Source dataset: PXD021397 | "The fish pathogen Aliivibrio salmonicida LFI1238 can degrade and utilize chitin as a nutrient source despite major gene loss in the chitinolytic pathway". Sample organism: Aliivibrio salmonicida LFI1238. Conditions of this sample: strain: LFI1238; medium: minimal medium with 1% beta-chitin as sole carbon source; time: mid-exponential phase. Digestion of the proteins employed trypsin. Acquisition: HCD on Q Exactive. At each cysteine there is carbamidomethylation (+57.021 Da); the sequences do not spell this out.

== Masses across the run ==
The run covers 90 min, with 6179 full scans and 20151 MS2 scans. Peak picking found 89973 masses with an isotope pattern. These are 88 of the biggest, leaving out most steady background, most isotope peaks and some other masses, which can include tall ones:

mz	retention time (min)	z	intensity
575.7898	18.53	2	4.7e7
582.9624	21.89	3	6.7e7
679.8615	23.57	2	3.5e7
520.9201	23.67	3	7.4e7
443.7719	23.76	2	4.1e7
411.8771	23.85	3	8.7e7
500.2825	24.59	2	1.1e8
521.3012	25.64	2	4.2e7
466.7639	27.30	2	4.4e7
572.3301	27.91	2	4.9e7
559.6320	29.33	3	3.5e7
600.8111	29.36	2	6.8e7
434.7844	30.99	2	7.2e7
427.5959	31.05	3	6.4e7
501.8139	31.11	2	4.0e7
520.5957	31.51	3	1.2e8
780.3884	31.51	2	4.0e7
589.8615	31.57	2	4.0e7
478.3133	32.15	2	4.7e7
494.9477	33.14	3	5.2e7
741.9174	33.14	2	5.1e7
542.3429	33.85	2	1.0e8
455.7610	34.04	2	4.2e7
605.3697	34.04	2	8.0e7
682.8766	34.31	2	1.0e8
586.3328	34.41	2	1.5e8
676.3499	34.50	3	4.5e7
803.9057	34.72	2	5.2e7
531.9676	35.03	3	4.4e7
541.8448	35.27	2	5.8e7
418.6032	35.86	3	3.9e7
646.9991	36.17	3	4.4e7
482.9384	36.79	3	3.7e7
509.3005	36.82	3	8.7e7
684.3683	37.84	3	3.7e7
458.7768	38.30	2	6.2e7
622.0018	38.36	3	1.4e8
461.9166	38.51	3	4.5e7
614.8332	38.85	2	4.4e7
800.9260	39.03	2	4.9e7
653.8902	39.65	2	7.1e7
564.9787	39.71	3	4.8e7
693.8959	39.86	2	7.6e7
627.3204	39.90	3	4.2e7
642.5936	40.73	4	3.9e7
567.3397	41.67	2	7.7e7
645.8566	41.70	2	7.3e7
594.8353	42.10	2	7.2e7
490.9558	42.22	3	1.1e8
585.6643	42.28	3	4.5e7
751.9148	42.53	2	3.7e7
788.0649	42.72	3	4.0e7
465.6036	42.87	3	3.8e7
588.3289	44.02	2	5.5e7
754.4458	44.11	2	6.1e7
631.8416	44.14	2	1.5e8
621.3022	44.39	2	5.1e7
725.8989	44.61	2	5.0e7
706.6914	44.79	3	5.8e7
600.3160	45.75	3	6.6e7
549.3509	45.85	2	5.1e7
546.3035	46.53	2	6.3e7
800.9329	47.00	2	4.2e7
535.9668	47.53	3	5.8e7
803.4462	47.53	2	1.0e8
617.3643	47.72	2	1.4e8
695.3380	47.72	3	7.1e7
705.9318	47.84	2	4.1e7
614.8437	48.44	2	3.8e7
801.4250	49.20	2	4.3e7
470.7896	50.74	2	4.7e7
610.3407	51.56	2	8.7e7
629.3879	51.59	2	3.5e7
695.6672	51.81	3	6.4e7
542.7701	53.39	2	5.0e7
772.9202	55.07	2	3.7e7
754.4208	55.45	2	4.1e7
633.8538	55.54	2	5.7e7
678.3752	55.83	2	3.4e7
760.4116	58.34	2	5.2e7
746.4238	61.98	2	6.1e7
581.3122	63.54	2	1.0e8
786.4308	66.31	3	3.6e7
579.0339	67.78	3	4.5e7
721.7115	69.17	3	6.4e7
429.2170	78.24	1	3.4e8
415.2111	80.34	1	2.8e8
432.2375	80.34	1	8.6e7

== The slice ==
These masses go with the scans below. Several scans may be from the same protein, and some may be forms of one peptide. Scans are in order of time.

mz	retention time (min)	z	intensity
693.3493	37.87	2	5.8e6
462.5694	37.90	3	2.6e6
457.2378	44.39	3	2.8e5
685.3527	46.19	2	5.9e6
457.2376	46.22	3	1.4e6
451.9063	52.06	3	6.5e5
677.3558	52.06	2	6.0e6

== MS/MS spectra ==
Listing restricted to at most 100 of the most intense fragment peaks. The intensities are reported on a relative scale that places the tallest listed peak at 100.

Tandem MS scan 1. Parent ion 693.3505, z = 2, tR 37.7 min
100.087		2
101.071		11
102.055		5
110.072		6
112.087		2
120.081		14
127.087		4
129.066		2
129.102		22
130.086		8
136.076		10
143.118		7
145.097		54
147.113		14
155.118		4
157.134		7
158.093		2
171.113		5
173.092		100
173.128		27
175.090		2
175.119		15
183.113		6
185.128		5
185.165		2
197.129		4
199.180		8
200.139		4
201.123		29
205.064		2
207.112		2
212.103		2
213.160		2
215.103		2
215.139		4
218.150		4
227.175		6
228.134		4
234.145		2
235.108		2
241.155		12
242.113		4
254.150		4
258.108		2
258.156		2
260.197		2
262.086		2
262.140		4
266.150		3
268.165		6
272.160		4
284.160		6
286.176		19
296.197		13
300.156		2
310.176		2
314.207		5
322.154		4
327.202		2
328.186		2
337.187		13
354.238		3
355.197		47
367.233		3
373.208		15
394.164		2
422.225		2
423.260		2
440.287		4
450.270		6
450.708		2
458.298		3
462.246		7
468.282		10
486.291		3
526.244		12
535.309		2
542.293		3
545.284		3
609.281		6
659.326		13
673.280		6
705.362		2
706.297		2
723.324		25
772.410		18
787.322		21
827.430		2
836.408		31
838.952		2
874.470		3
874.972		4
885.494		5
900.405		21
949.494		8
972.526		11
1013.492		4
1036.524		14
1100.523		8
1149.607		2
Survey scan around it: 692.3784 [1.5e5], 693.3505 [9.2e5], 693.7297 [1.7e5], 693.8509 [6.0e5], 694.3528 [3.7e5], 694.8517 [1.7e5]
Fragment matches: {"R-NH3 immonium": 112.09, "F immonium": 120.08, "a2": 145.10, "internal AL-CO": 157.13, "y1-NH3": 158.09, "b2": 173.09, "internal LS-CO": 173.13, "y1": 175.12, "internal LS-H2O": 183.11, "internal AL": 185.13, "internal IL-CO": 199.18, "internal LN-CO": 200.14, "internal LS": 201.12, "internal M(ox)G": 205.06, "internal IL": 227.18, "internal LN": 228.13, "internal ALS-H2O": 254.15, "y2-CH4SO": 258.16, "internal NM(ox)": 262.09, "b3-H2O": 268.17, "internal ALS": 272.16, "b3": 286.18, "internal LSI-H2O": 296.20, "internal LSI": 314.21, "y2": 322.15, "b4-H2O": 355.20, "b4": 373.21, "y6 2+": 394.16, "y7 2+": 450.71, "a5": 458.30, "y4-CH4SO": 462.25, "b5-H2O": 468.28, "b5": 486.29, "y4": 526.24, "y5-CH4SO": 609.28, "y5": 673.28, "y6-CH4SO": 723.32, "y6": 787.32, "y7-CH4SO": 836.41, "y7": 900.41, "y8-CH4SO": 949.49, "y8": 1013.49, "y9-CH4SO": 1036.52, "y9": 1100.52, "y10-CH4SO": 1149.61}
Interpretation: TALSILNM(ox)GFM(ox)R
Reliability: confident, 99%
Not ruled out: none found

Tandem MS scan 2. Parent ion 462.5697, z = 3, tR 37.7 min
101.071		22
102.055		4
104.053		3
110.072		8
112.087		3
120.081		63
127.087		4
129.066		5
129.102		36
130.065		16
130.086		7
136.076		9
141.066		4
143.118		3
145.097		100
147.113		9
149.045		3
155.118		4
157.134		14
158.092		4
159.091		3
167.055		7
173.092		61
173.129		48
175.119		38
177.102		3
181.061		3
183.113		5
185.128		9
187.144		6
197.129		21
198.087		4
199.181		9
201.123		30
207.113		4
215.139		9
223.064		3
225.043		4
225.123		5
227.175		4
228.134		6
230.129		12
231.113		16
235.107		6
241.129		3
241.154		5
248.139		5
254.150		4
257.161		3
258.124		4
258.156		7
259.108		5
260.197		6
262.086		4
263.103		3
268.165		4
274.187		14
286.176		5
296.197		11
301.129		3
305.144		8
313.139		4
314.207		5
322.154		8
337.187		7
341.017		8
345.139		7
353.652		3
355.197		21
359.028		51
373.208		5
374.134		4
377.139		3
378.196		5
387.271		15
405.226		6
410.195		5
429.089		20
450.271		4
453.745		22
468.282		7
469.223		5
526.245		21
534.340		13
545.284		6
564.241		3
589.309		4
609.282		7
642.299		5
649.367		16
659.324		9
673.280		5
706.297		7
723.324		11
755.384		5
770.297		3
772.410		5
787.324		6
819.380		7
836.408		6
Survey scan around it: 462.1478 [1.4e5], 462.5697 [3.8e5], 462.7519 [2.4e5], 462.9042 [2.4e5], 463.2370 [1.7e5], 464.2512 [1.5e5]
The same neutral mass as scan 1, in a different charge state and at about the same time. Recurring here: that scan's b2, b3, b4, y1, y2, y4, y5 and y6.
Fragment matches: {"M immonium": 104.05, "R-NH3 immonium": 112.09, "F immonium": 120.08, "a2": 145.10, "y1-NH3": 158.09, "b2": 173.09, "y1": 175.12, "y2-CH4SO": 258.16, "b3-H2O": 268.17, "b3": 286.18, "internal LSI-H2O": 296.20, "internal LSI": 314.21, "y2": 322.15, "b4-H2O": 355.20, "b4": 373.21, "y3-CH4SO": 405.23, "b5-H2O": 468.28, "y3": 469.22, "y4": 526.25, "y5-CH4SO": 609.28, "y5": 673.28, "y6-CH4SO": 723.32, "y6-NH3": 770.30, "y6": 787.32, "y7-CH4SO": 836.41}
Interpretation: TALSILNM(ox)GFM(ox)R
Reliability: confident, 99%
Not ruled out: none found

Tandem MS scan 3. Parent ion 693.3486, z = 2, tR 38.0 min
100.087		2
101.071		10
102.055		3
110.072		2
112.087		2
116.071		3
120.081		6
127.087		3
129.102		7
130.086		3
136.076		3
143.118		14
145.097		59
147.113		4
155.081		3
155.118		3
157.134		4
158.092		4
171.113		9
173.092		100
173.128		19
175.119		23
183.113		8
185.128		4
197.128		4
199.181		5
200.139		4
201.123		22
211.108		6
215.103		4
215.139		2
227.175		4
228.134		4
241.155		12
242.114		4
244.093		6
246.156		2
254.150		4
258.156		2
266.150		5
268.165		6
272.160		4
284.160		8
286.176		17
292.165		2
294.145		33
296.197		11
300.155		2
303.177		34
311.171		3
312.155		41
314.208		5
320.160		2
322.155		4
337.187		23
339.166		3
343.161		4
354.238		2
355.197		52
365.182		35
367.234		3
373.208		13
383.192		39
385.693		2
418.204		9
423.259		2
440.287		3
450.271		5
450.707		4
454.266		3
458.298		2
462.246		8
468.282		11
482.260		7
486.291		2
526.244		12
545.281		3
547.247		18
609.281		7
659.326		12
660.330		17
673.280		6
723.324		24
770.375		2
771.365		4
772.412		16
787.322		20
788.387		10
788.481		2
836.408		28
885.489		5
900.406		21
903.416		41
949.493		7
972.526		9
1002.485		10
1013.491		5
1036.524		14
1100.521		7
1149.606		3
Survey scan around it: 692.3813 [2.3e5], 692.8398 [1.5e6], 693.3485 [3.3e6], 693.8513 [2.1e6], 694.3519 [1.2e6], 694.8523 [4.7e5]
The same precursor as scan 1 and at about the same time. The peaks in common include scan 1's y2, y4, y5, y6, y7, y7 2+, y8 and y9.
Fragment matches: {"R-NH3 immonium": 112.09, "F immonium": 120.08, "a2": 145.10, "b2-H2O": 155.08, "y1-NH3": 158.09, "b2": 173.09, "y1": 175.12, "internal ALS-H2O": 254.15, "y2-CH4SO": 258.16, "b3-H2O": 268.17, "internal ALS": 272.16, "b3": 286.18, "internal LSI-H2O": 296.20, "internal LSI": 314.21, "y2": 322.16, "b4-H2O": 355.20, "b4": 373.21, "y7 2+": 450.71, "a5": 458.30, "y4-CH4SO": 462.25, "b5-H2O": 468.28, "b5": 486.29, "y4": 526.24, "y5-CH4SO": 609.28, "y5": 673.28, "y6-CH4SO": 723.32, "y6": 787.32, "y7-CH4SO": 836.41, "y7": 900.41, "y8-CH4SO": 949.49, "y8": 1013.49, "y9-CH4SO": 1036.52, "y9": 1100.52, "y10-CH4SO": 1149.61}
Interpretation: TALSILNM(ox)GFM(ox)R
Reliability: confident, 99%
Not ruled out: none found

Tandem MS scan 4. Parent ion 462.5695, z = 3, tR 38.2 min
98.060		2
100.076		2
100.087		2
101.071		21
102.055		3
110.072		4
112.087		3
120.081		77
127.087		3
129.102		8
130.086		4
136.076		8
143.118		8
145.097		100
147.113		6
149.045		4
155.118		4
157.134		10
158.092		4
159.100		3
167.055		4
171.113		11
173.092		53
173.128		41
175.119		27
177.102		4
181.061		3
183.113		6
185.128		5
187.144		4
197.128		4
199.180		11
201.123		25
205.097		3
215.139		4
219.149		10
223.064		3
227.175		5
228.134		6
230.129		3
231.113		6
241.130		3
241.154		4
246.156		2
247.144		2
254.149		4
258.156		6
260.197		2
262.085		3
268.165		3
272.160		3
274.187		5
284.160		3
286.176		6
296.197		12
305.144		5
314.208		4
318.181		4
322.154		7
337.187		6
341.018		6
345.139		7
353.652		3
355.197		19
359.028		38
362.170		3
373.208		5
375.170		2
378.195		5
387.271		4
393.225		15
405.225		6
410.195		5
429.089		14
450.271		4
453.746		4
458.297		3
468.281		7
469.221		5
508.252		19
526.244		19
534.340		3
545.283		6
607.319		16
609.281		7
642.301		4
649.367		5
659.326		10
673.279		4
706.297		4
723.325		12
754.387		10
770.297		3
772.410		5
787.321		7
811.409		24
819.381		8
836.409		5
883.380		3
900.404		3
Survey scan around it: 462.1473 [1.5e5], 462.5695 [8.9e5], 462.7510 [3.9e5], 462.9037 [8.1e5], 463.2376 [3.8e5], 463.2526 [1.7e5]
Same neutral mass as scan 1, at another charge and at about the same time. Shared peaks include that scan's b3, b4, y1, y2, y4, y5, y6 and y7.
Fragment matches: {"R-NH3 immonium": 112.09, "F immonium": 120.08, "a2": 145.10, "y1-NH3": 158.09, "b2": 173.09, "y1": 175.12, "internal ALS-H2O": 254.15, "y2-CH4SO": 258.16, "b3-H2O": 268.17, "internal ALS": 272.16, "b3": 286.18, "internal LSI-H2O": 296.20, "internal LSI": 314.21, "y2": 322.15, "b4-H2O": 355.20, "b4": 373.21, "internal LNM(ox)": 375.17, "y3-CH4SO": 405.23, "b5-H2O": 468.28, "y3": 469.22, "y4": 526.24, "y5-CH4SO": 609.28, "y5": 673.28, "y6-CH4SO": 723.33, "y6-NH3": 770.30, "y6": 787.32, "y7-CH4SO": 836.41, "y7-NH3": 883.38, "y7": 900.40}
Interpretation: TALSILNM(ox)GFM(ox)R
Reliability: confident, 99%
Not ruled out: none found

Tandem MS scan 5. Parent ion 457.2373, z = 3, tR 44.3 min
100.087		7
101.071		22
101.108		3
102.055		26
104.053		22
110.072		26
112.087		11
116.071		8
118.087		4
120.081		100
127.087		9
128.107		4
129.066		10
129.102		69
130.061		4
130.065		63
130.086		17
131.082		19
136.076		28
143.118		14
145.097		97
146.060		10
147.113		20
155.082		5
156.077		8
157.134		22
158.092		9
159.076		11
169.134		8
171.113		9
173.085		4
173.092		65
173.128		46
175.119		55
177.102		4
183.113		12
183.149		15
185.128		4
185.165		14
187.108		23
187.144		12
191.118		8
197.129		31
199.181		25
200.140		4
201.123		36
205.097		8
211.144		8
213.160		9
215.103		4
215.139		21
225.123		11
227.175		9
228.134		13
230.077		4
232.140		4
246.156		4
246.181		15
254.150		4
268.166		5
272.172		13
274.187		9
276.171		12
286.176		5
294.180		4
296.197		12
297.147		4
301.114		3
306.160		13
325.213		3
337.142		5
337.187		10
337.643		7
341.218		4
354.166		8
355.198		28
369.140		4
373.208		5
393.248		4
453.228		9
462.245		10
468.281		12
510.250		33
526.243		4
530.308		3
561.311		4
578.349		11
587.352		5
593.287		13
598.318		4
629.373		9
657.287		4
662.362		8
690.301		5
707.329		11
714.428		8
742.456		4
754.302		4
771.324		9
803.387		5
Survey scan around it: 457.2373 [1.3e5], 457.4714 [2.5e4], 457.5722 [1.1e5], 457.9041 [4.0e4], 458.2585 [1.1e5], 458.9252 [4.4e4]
Compared with scan 3, this peptide measures about 15.99 Da lighter. Shared peaks include that scan's b2, b3, b4 and y1. Moved by the same mass: that scan's y2 to 306.16, y4 to 510.25, y5 to 657.29, y6 to 771.32.
Fragment matches: {"M immonium": 104.05, "R-NH3 immonium": 112.09, "F immonium": 120.08, "a2": 145.10, "b2-H2O": 155.08, "y1-NH3": 158.09, "b2": 173.09, "y1": 175.12, "b3-H2O": 268.17, "b3": 286.18, "y2": 306.16, "internal ILN": 341.22, "b4-H2O": 355.20, "b4": 373.21, "y3": 453.23, "b5-H2O": 468.28, "y4": 510.25, "y5-CH4SO": 593.29, "y5": 657.29, "y6-CH4SO": 707.33, "y6-NH3": 754.30, "y6": 771.32}
Interpretation: TALSILNM(ox)GFMR
Reliability: confident, 99%
Not ruled out: none found

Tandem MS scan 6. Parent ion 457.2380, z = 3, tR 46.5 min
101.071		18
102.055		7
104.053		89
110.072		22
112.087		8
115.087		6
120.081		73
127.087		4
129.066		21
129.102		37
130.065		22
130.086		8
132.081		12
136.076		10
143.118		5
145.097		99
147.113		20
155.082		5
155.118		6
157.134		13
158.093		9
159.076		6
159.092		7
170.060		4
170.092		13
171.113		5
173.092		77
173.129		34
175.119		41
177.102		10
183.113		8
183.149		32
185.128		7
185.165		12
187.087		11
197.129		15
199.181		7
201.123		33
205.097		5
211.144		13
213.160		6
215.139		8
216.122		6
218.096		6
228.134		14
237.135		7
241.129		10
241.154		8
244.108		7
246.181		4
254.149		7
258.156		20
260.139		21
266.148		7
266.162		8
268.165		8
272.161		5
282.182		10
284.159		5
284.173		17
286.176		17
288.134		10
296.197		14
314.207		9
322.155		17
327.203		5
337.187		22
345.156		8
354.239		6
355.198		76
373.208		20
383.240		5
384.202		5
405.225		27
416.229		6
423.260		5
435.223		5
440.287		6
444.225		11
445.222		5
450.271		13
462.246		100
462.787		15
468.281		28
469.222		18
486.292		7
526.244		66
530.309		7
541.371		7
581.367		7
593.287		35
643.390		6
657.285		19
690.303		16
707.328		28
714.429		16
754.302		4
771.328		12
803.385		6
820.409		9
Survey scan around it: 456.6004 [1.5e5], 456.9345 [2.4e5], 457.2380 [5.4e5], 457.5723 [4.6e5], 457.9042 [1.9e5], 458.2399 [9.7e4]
Same precursor as scan 5, but 2 min later. A modification may sit on another residue here, which would move the fragments between the two sites. Shared peaks include that scan's b2, b3, b4, y1, y5 and y6.
Fragment matches: {"M immonium": 104.05, "R-NH3 immonium": 112.09, "F immonium": 120.08, "a2": 145.10, "b2-H2O": 155.08, "internal AL-CO": 157.13, "y1-NH3": 158.09, "b2": 173.09, "internal LS-CO": 173.13, "y1": 175.12, "internal GF-CO": 177.10, "internal LS-H2O": 183.11, "internal AL": 185.13, "internal LS": 201.12, "internal GF": 205.10, "internal LN": 228.13, "internal ALS-H2O": 254.15, "y2-CH4SO": 258.16, "b3-H2O": 268.17, "internal ALS": 272.16, "b3": 286.18, "internal LSI-H2O": 296.20, "internal LSI": 314.21, "y2": 322.16, "b4-H2O": 355.20, "b4": 373.21, "y3-CH4SO": 405.23, "y4-CH4SO": 462.25, "b5-H2O": 468.28, "y3": 469.22, "b5": 486.29, "y4": 526.24, "b6-H2O": 581.37, "y5-CH4SO": 593.29, "y5": 657.29, "y6-CH4SO": 707.33, "y6-NH3": 754.30, "y6": 771.33, "y7-CH4SO": 820.41}
Interpretation: TALSILNMGFM(ox)R
Reliability: confident, 99%
Not ruled out: none found

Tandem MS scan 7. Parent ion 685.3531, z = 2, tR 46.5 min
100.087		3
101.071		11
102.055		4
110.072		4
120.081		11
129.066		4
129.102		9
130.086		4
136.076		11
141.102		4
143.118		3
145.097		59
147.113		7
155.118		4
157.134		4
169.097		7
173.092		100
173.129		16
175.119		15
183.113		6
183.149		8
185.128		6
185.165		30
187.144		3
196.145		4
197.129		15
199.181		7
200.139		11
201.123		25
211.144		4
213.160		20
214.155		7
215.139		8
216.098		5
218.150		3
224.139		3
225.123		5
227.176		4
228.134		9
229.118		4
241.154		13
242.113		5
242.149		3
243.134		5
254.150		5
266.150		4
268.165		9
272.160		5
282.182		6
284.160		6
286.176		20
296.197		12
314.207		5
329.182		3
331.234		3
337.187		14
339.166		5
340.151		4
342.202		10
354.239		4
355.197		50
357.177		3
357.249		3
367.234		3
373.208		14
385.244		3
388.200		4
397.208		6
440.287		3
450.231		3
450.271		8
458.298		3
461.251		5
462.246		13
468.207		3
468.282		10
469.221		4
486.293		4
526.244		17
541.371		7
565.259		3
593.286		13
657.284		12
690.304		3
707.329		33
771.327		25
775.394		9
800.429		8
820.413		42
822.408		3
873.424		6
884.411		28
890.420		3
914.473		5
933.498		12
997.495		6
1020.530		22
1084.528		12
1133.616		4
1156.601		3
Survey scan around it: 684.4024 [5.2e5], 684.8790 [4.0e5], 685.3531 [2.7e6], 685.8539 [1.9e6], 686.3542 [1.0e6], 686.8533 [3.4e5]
The same neutral mass as scan 6, in a different charge state and at about the same time. The peaks in common include that scan's b3, b4, b5, y1, y3, y4, y5 and y6.
Fragment matches: {"F immonium": 120.08, "a2": 145.10, "b2": 173.09, "y1": 175.12, "internal ALS-H2O": 254.15, "b3-H2O": 268.17, "internal ALS": 272.16, "b3": 286.18, "internal LSI-H2O": 296.20, "internal LSI": 314.21, "b4-H2O": 355.20, "b4": 373.21, "internal ALSI": 385.24, "a5": 458.30, "y4-CH4SO": 462.25, "b5-H2O": 468.28, "y3": 469.22, "b5": 486.29, "y4": 526.24, "y5-CH4SO": 593.29, "y5": 657.28, "y6-CH4SO": 707.33, "y6": 771.33, "y7-CH4SO": 820.41, "y7": 884.41, "y8-CH4SO": 933.50, "y8": 997.50, "y9-CH4SO": 1020.53, "y9": 1084.53, "y10-CH4SO": 1133.62}
Interpretation: TALSILNMGFM(ox)R
Reliability: confident, 99%
Not ruled out: none found

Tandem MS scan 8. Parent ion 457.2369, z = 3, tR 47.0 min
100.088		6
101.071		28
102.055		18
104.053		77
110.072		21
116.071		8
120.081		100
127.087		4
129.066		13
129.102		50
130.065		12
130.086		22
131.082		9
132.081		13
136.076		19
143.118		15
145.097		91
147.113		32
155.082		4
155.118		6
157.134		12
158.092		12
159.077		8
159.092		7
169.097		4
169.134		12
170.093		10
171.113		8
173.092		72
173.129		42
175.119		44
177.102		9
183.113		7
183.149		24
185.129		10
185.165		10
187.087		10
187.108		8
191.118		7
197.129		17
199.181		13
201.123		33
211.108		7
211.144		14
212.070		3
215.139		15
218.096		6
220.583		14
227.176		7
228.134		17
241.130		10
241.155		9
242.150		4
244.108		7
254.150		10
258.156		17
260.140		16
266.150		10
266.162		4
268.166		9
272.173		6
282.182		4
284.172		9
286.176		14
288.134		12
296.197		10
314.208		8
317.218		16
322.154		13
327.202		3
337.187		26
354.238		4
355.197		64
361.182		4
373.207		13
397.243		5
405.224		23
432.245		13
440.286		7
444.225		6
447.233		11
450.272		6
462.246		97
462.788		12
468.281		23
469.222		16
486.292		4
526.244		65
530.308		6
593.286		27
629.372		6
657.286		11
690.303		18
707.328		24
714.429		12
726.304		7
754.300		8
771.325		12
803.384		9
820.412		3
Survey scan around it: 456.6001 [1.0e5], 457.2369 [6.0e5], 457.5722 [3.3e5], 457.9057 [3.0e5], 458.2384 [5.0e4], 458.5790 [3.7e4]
The same precursor as scan 5, but 3 min later. A modification may sit on another residue here, which would move the fragments between the two sites. Shared peaks include that scan's b2, b3, b4, y1, y5 and y6.
Fragment matches: {"M immonium": 104.05, "F immonium": 120.08, "a2": 145.10, "b2-H2O": 155.08, "y1-NH3": 158.09, "b2": 173.09, "y1": 175.12, "y2-CH4SO": 258.16, "b3-H2O": 268.17, "b3": 286.18, "internal LSI-H2O": 296.20, "internal LSI": 314.21, "y2": 322.15, "b4-H2O": 355.20, "b4": 373.21, "y3-CH4SO": 405.22, "y4-CH4SO": 462.25, "b5-H2O": 468.28, "y3": 469.22, "b5": 486.29, "y4": 526.24, "y5-CH4SO": 593.29, "y5": 657.29, "y6-CH4SO": 707.33, "y6-NH3": 754.30, "y6": 771.33, "y7-CH4SO": 820.41}
Interpretation: TALSILNMGFM(ox)R
Reliability: confident, 99%
Not ruled out: none found

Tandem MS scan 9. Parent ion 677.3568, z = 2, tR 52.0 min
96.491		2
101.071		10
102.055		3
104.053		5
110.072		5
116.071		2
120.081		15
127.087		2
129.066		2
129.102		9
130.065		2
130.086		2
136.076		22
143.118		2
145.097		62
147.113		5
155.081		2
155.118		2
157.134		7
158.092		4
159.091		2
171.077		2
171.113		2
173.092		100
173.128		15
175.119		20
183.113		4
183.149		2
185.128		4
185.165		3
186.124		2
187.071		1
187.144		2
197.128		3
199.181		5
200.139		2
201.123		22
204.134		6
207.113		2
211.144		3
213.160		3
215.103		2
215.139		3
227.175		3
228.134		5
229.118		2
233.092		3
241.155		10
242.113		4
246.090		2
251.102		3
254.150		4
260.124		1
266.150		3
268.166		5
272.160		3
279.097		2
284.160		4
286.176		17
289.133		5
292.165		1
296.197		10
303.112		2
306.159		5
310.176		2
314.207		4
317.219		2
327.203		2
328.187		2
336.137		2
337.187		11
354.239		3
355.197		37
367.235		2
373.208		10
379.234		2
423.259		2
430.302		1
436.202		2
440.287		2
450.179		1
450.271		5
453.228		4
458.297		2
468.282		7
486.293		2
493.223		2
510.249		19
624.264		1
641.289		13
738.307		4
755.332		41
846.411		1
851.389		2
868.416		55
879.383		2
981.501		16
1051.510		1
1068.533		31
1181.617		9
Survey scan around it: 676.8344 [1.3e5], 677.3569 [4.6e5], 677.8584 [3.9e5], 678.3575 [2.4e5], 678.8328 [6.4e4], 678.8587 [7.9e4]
Relative to scan 8, this peptide measures about 15.99 Da lighter. Recurring here: scan 8's b2, b3, b4, b5 and y1. Shifted by that mass: scan 8's y2 to 306.16, y3 to 453.23, y4 to 510.25, y5 to 641.29, y6 to 755.33.
Fragment matches: {"M immonium": 104.05, "F immonium": 120.08, "a2": 145.10, "b2-H2O": 155.08, "internal AL-CO": 157.13, "y1-NH3": 158.09, "b2": 173.09, "internal LS-CO": 173.13, "y1": 175.12, "internal LS-H2O": 183.11, "internal AL": 185.13, "internal IL-CO": 199.18, "internal LN-CO": 200.14, "internal LS": 201.12, "internal IL": 227.18, "internal LN": 228.13, "internal NM": 246.09, "internal ALS-H2O": 254.15, "b3-H2O": 268.17, "internal ALS": 272.16, "b3": 286.18, "y2-NH3": 289.13, "internal LSI-H2O": 296.20, "internal NMG": 303.11, "y2": 306.16, "internal LSI": 314.21, "internal MGF": 336.14, "b4-H2O": 355.20, "b4": 373.21, "y3-NH3": 436.20, "internal NMGF": 450.18, "y3": 453.23, "a5": 458.30, "b5-H2O": 468.28, "b5": 486.29, "y4-NH3": 493.22, "y4": 510.25, "y5-NH3": 624.26, "y5": 641.29, "y6-NH3": 738.31, "y6": 755.33, "y7-NH3": 851.39, "y7": 868.42, "y8": 981.50, "y9-NH3": 1051.51, "y9": 1068.53, "y10": 1181.62}
Interpretation: TALSILNMGFMR
Reliability: confident, 99%
Not ruled out: none found

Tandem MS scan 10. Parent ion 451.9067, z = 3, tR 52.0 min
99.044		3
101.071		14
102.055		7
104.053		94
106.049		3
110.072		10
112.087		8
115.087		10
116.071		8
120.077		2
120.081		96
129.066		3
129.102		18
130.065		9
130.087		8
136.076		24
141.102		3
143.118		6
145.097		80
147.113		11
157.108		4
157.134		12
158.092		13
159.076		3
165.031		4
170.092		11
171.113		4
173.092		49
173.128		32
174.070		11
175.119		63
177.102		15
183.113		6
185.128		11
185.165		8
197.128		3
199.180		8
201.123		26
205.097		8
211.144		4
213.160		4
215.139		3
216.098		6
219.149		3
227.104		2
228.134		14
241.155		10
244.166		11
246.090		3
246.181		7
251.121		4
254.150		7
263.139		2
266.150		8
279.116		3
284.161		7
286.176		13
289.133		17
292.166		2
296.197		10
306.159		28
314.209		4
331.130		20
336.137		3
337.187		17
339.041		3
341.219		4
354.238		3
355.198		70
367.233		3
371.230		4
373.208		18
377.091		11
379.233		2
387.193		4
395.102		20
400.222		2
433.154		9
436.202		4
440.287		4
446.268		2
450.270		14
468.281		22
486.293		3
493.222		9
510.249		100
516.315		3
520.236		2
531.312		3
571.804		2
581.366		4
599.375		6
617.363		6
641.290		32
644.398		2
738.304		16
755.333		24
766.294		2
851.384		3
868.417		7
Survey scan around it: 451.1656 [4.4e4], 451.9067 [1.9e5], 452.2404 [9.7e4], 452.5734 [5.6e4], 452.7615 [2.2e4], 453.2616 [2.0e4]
The same neutral mass as scan 9, at another charge and at about the same time. Recurring here: that scan's b4, b5, y1, y2, y4, y5, y6 and y7.
Fragment matches: {"M immonium": 104.05, "R-NH3 immonium": 112.09, "F immonium": 120.08, "a2": 145.10, "y1-H2O": 157.11, "internal AL-CO": 157.13, "y1-NH3": 158.09, "b2": 173.09, "internal LS-CO": 173.13, "y1": 175.12, "internal GF-CO": 177.10, "internal LS-H2O": 183.11, "internal AL": 185.13, "internal LS": 201.12, "internal GF": 205.10, "internal LN": 228.13, "internal NM": 246.09, "internal FM-CO": 251.12, "internal FM": 279.12, "b3": 286.18, "y2-NH3": 289.13, "internal LSI-H2O": 296.20, "y2": 306.16, "internal LSI": 314.21, "internal MGF": 336.14, "internal ILN": 341.22, "b4-H2O": 355.20, "b4": 373.21, "y3-NH3": 436.20, "b5-H2O": 468.28, "b5": 486.29, "y4-NH3": 493.22, "y4": 510.25, "b6-H2O": 581.37, "b6": 599.38, "y5": 641.29, "y6-NH3": 738.30, "y6": 755.33, "y7-NH3": 851.38, "y7": 868.42}
Interpretation: TALSILNMGFMR
Reliability: confident, 99%
Not ruled out: none found

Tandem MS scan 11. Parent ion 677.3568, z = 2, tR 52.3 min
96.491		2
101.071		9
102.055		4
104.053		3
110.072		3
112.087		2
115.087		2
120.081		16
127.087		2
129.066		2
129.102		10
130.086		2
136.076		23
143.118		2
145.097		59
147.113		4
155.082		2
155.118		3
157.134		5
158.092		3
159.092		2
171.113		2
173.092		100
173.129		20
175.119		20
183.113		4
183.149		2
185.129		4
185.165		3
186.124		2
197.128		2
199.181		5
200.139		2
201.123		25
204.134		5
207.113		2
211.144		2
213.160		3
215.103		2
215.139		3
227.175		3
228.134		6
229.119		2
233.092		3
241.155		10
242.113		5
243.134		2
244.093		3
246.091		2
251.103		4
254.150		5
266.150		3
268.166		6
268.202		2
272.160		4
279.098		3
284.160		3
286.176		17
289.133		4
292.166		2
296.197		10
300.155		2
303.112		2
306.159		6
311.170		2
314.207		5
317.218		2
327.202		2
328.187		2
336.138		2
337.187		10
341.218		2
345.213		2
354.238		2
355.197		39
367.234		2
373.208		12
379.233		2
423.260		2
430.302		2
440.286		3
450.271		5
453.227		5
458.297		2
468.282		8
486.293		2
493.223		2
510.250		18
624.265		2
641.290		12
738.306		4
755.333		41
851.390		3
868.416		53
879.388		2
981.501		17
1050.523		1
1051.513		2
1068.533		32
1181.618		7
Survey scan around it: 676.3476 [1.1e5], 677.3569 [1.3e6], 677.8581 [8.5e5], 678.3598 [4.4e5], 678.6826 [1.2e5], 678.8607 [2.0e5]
Same precursor as scan 9 and at about the same time. Shared peaks include scan 9's y3, y4, y5, y6, y7, y8, y9 and y10.
Fragment matches: {"M immonium": 104.05, "R-NH3 immonium": 112.09, "F immonium": 120.08, "a2": 145.10, "b2-H2O": 155.08, "internal AL-CO": 157.13, "y1-NH3": 158.09, "b2": 173.09, "internal LS-CO": 173.13, "y1": 175.12, "internal LS-H2O": 183.11, "internal AL": 185.13, "internal IL-CO": 199.18, "internal LN-CO": 200.14, "internal LS": 201.12, "internal IL": 227.18, "internal LN": 228.13, "internal NM": 246.09, "internal ALS-H2O": 254.15, "b3-H2O": 268.17, "internal ALS": 272.16, "b3": 286.18, "y2-NH3": 289.13, "internal LSI-H2O": 296.20, "internal NMG": 303.11, "y2": 306.16, "internal LSI": 314.21, "internal MGF": 336.14, "internal ILN": 341.22, "a4": 345.21, "b4-H2O": 355.20, "b4": 373.21, "y3": 453.23, "a5": 458.30, "b5-H2O": 468.28, "b5": 486.29, "y4-NH3": 493.22, "y4": 510.25, "y5-NH3": 624.27, "y5": 641.29, "y6-NH3": 738.31, "y6": 755.33, "y7-NH3": 851.39, "y7": 868.42, "y8": 981.50, "y9-H2O": 1050.52, "y9-NH3": 1051.51, "y9": 1068.53, "y10": 1181.62}
Interpretation: TALSILNMGFMR
Reliability: confident, 99%
Not ruled out: none found

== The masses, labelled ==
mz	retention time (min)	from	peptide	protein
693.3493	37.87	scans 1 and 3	TALSILNM(ox)GFM(ox)R	bibC
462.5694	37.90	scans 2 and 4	TALSILNM(ox)GFM(ox)R	bibC
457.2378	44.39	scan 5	TALSILNM(ox)GFMR	bibC
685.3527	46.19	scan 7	TALSILNMGFM(ox)R	bibC
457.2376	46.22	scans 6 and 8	TALSILNMGFM(ox)R	bibC
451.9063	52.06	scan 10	TALSILNMGFMR	bibC
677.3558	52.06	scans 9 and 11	TALSILNMGFMR	bibC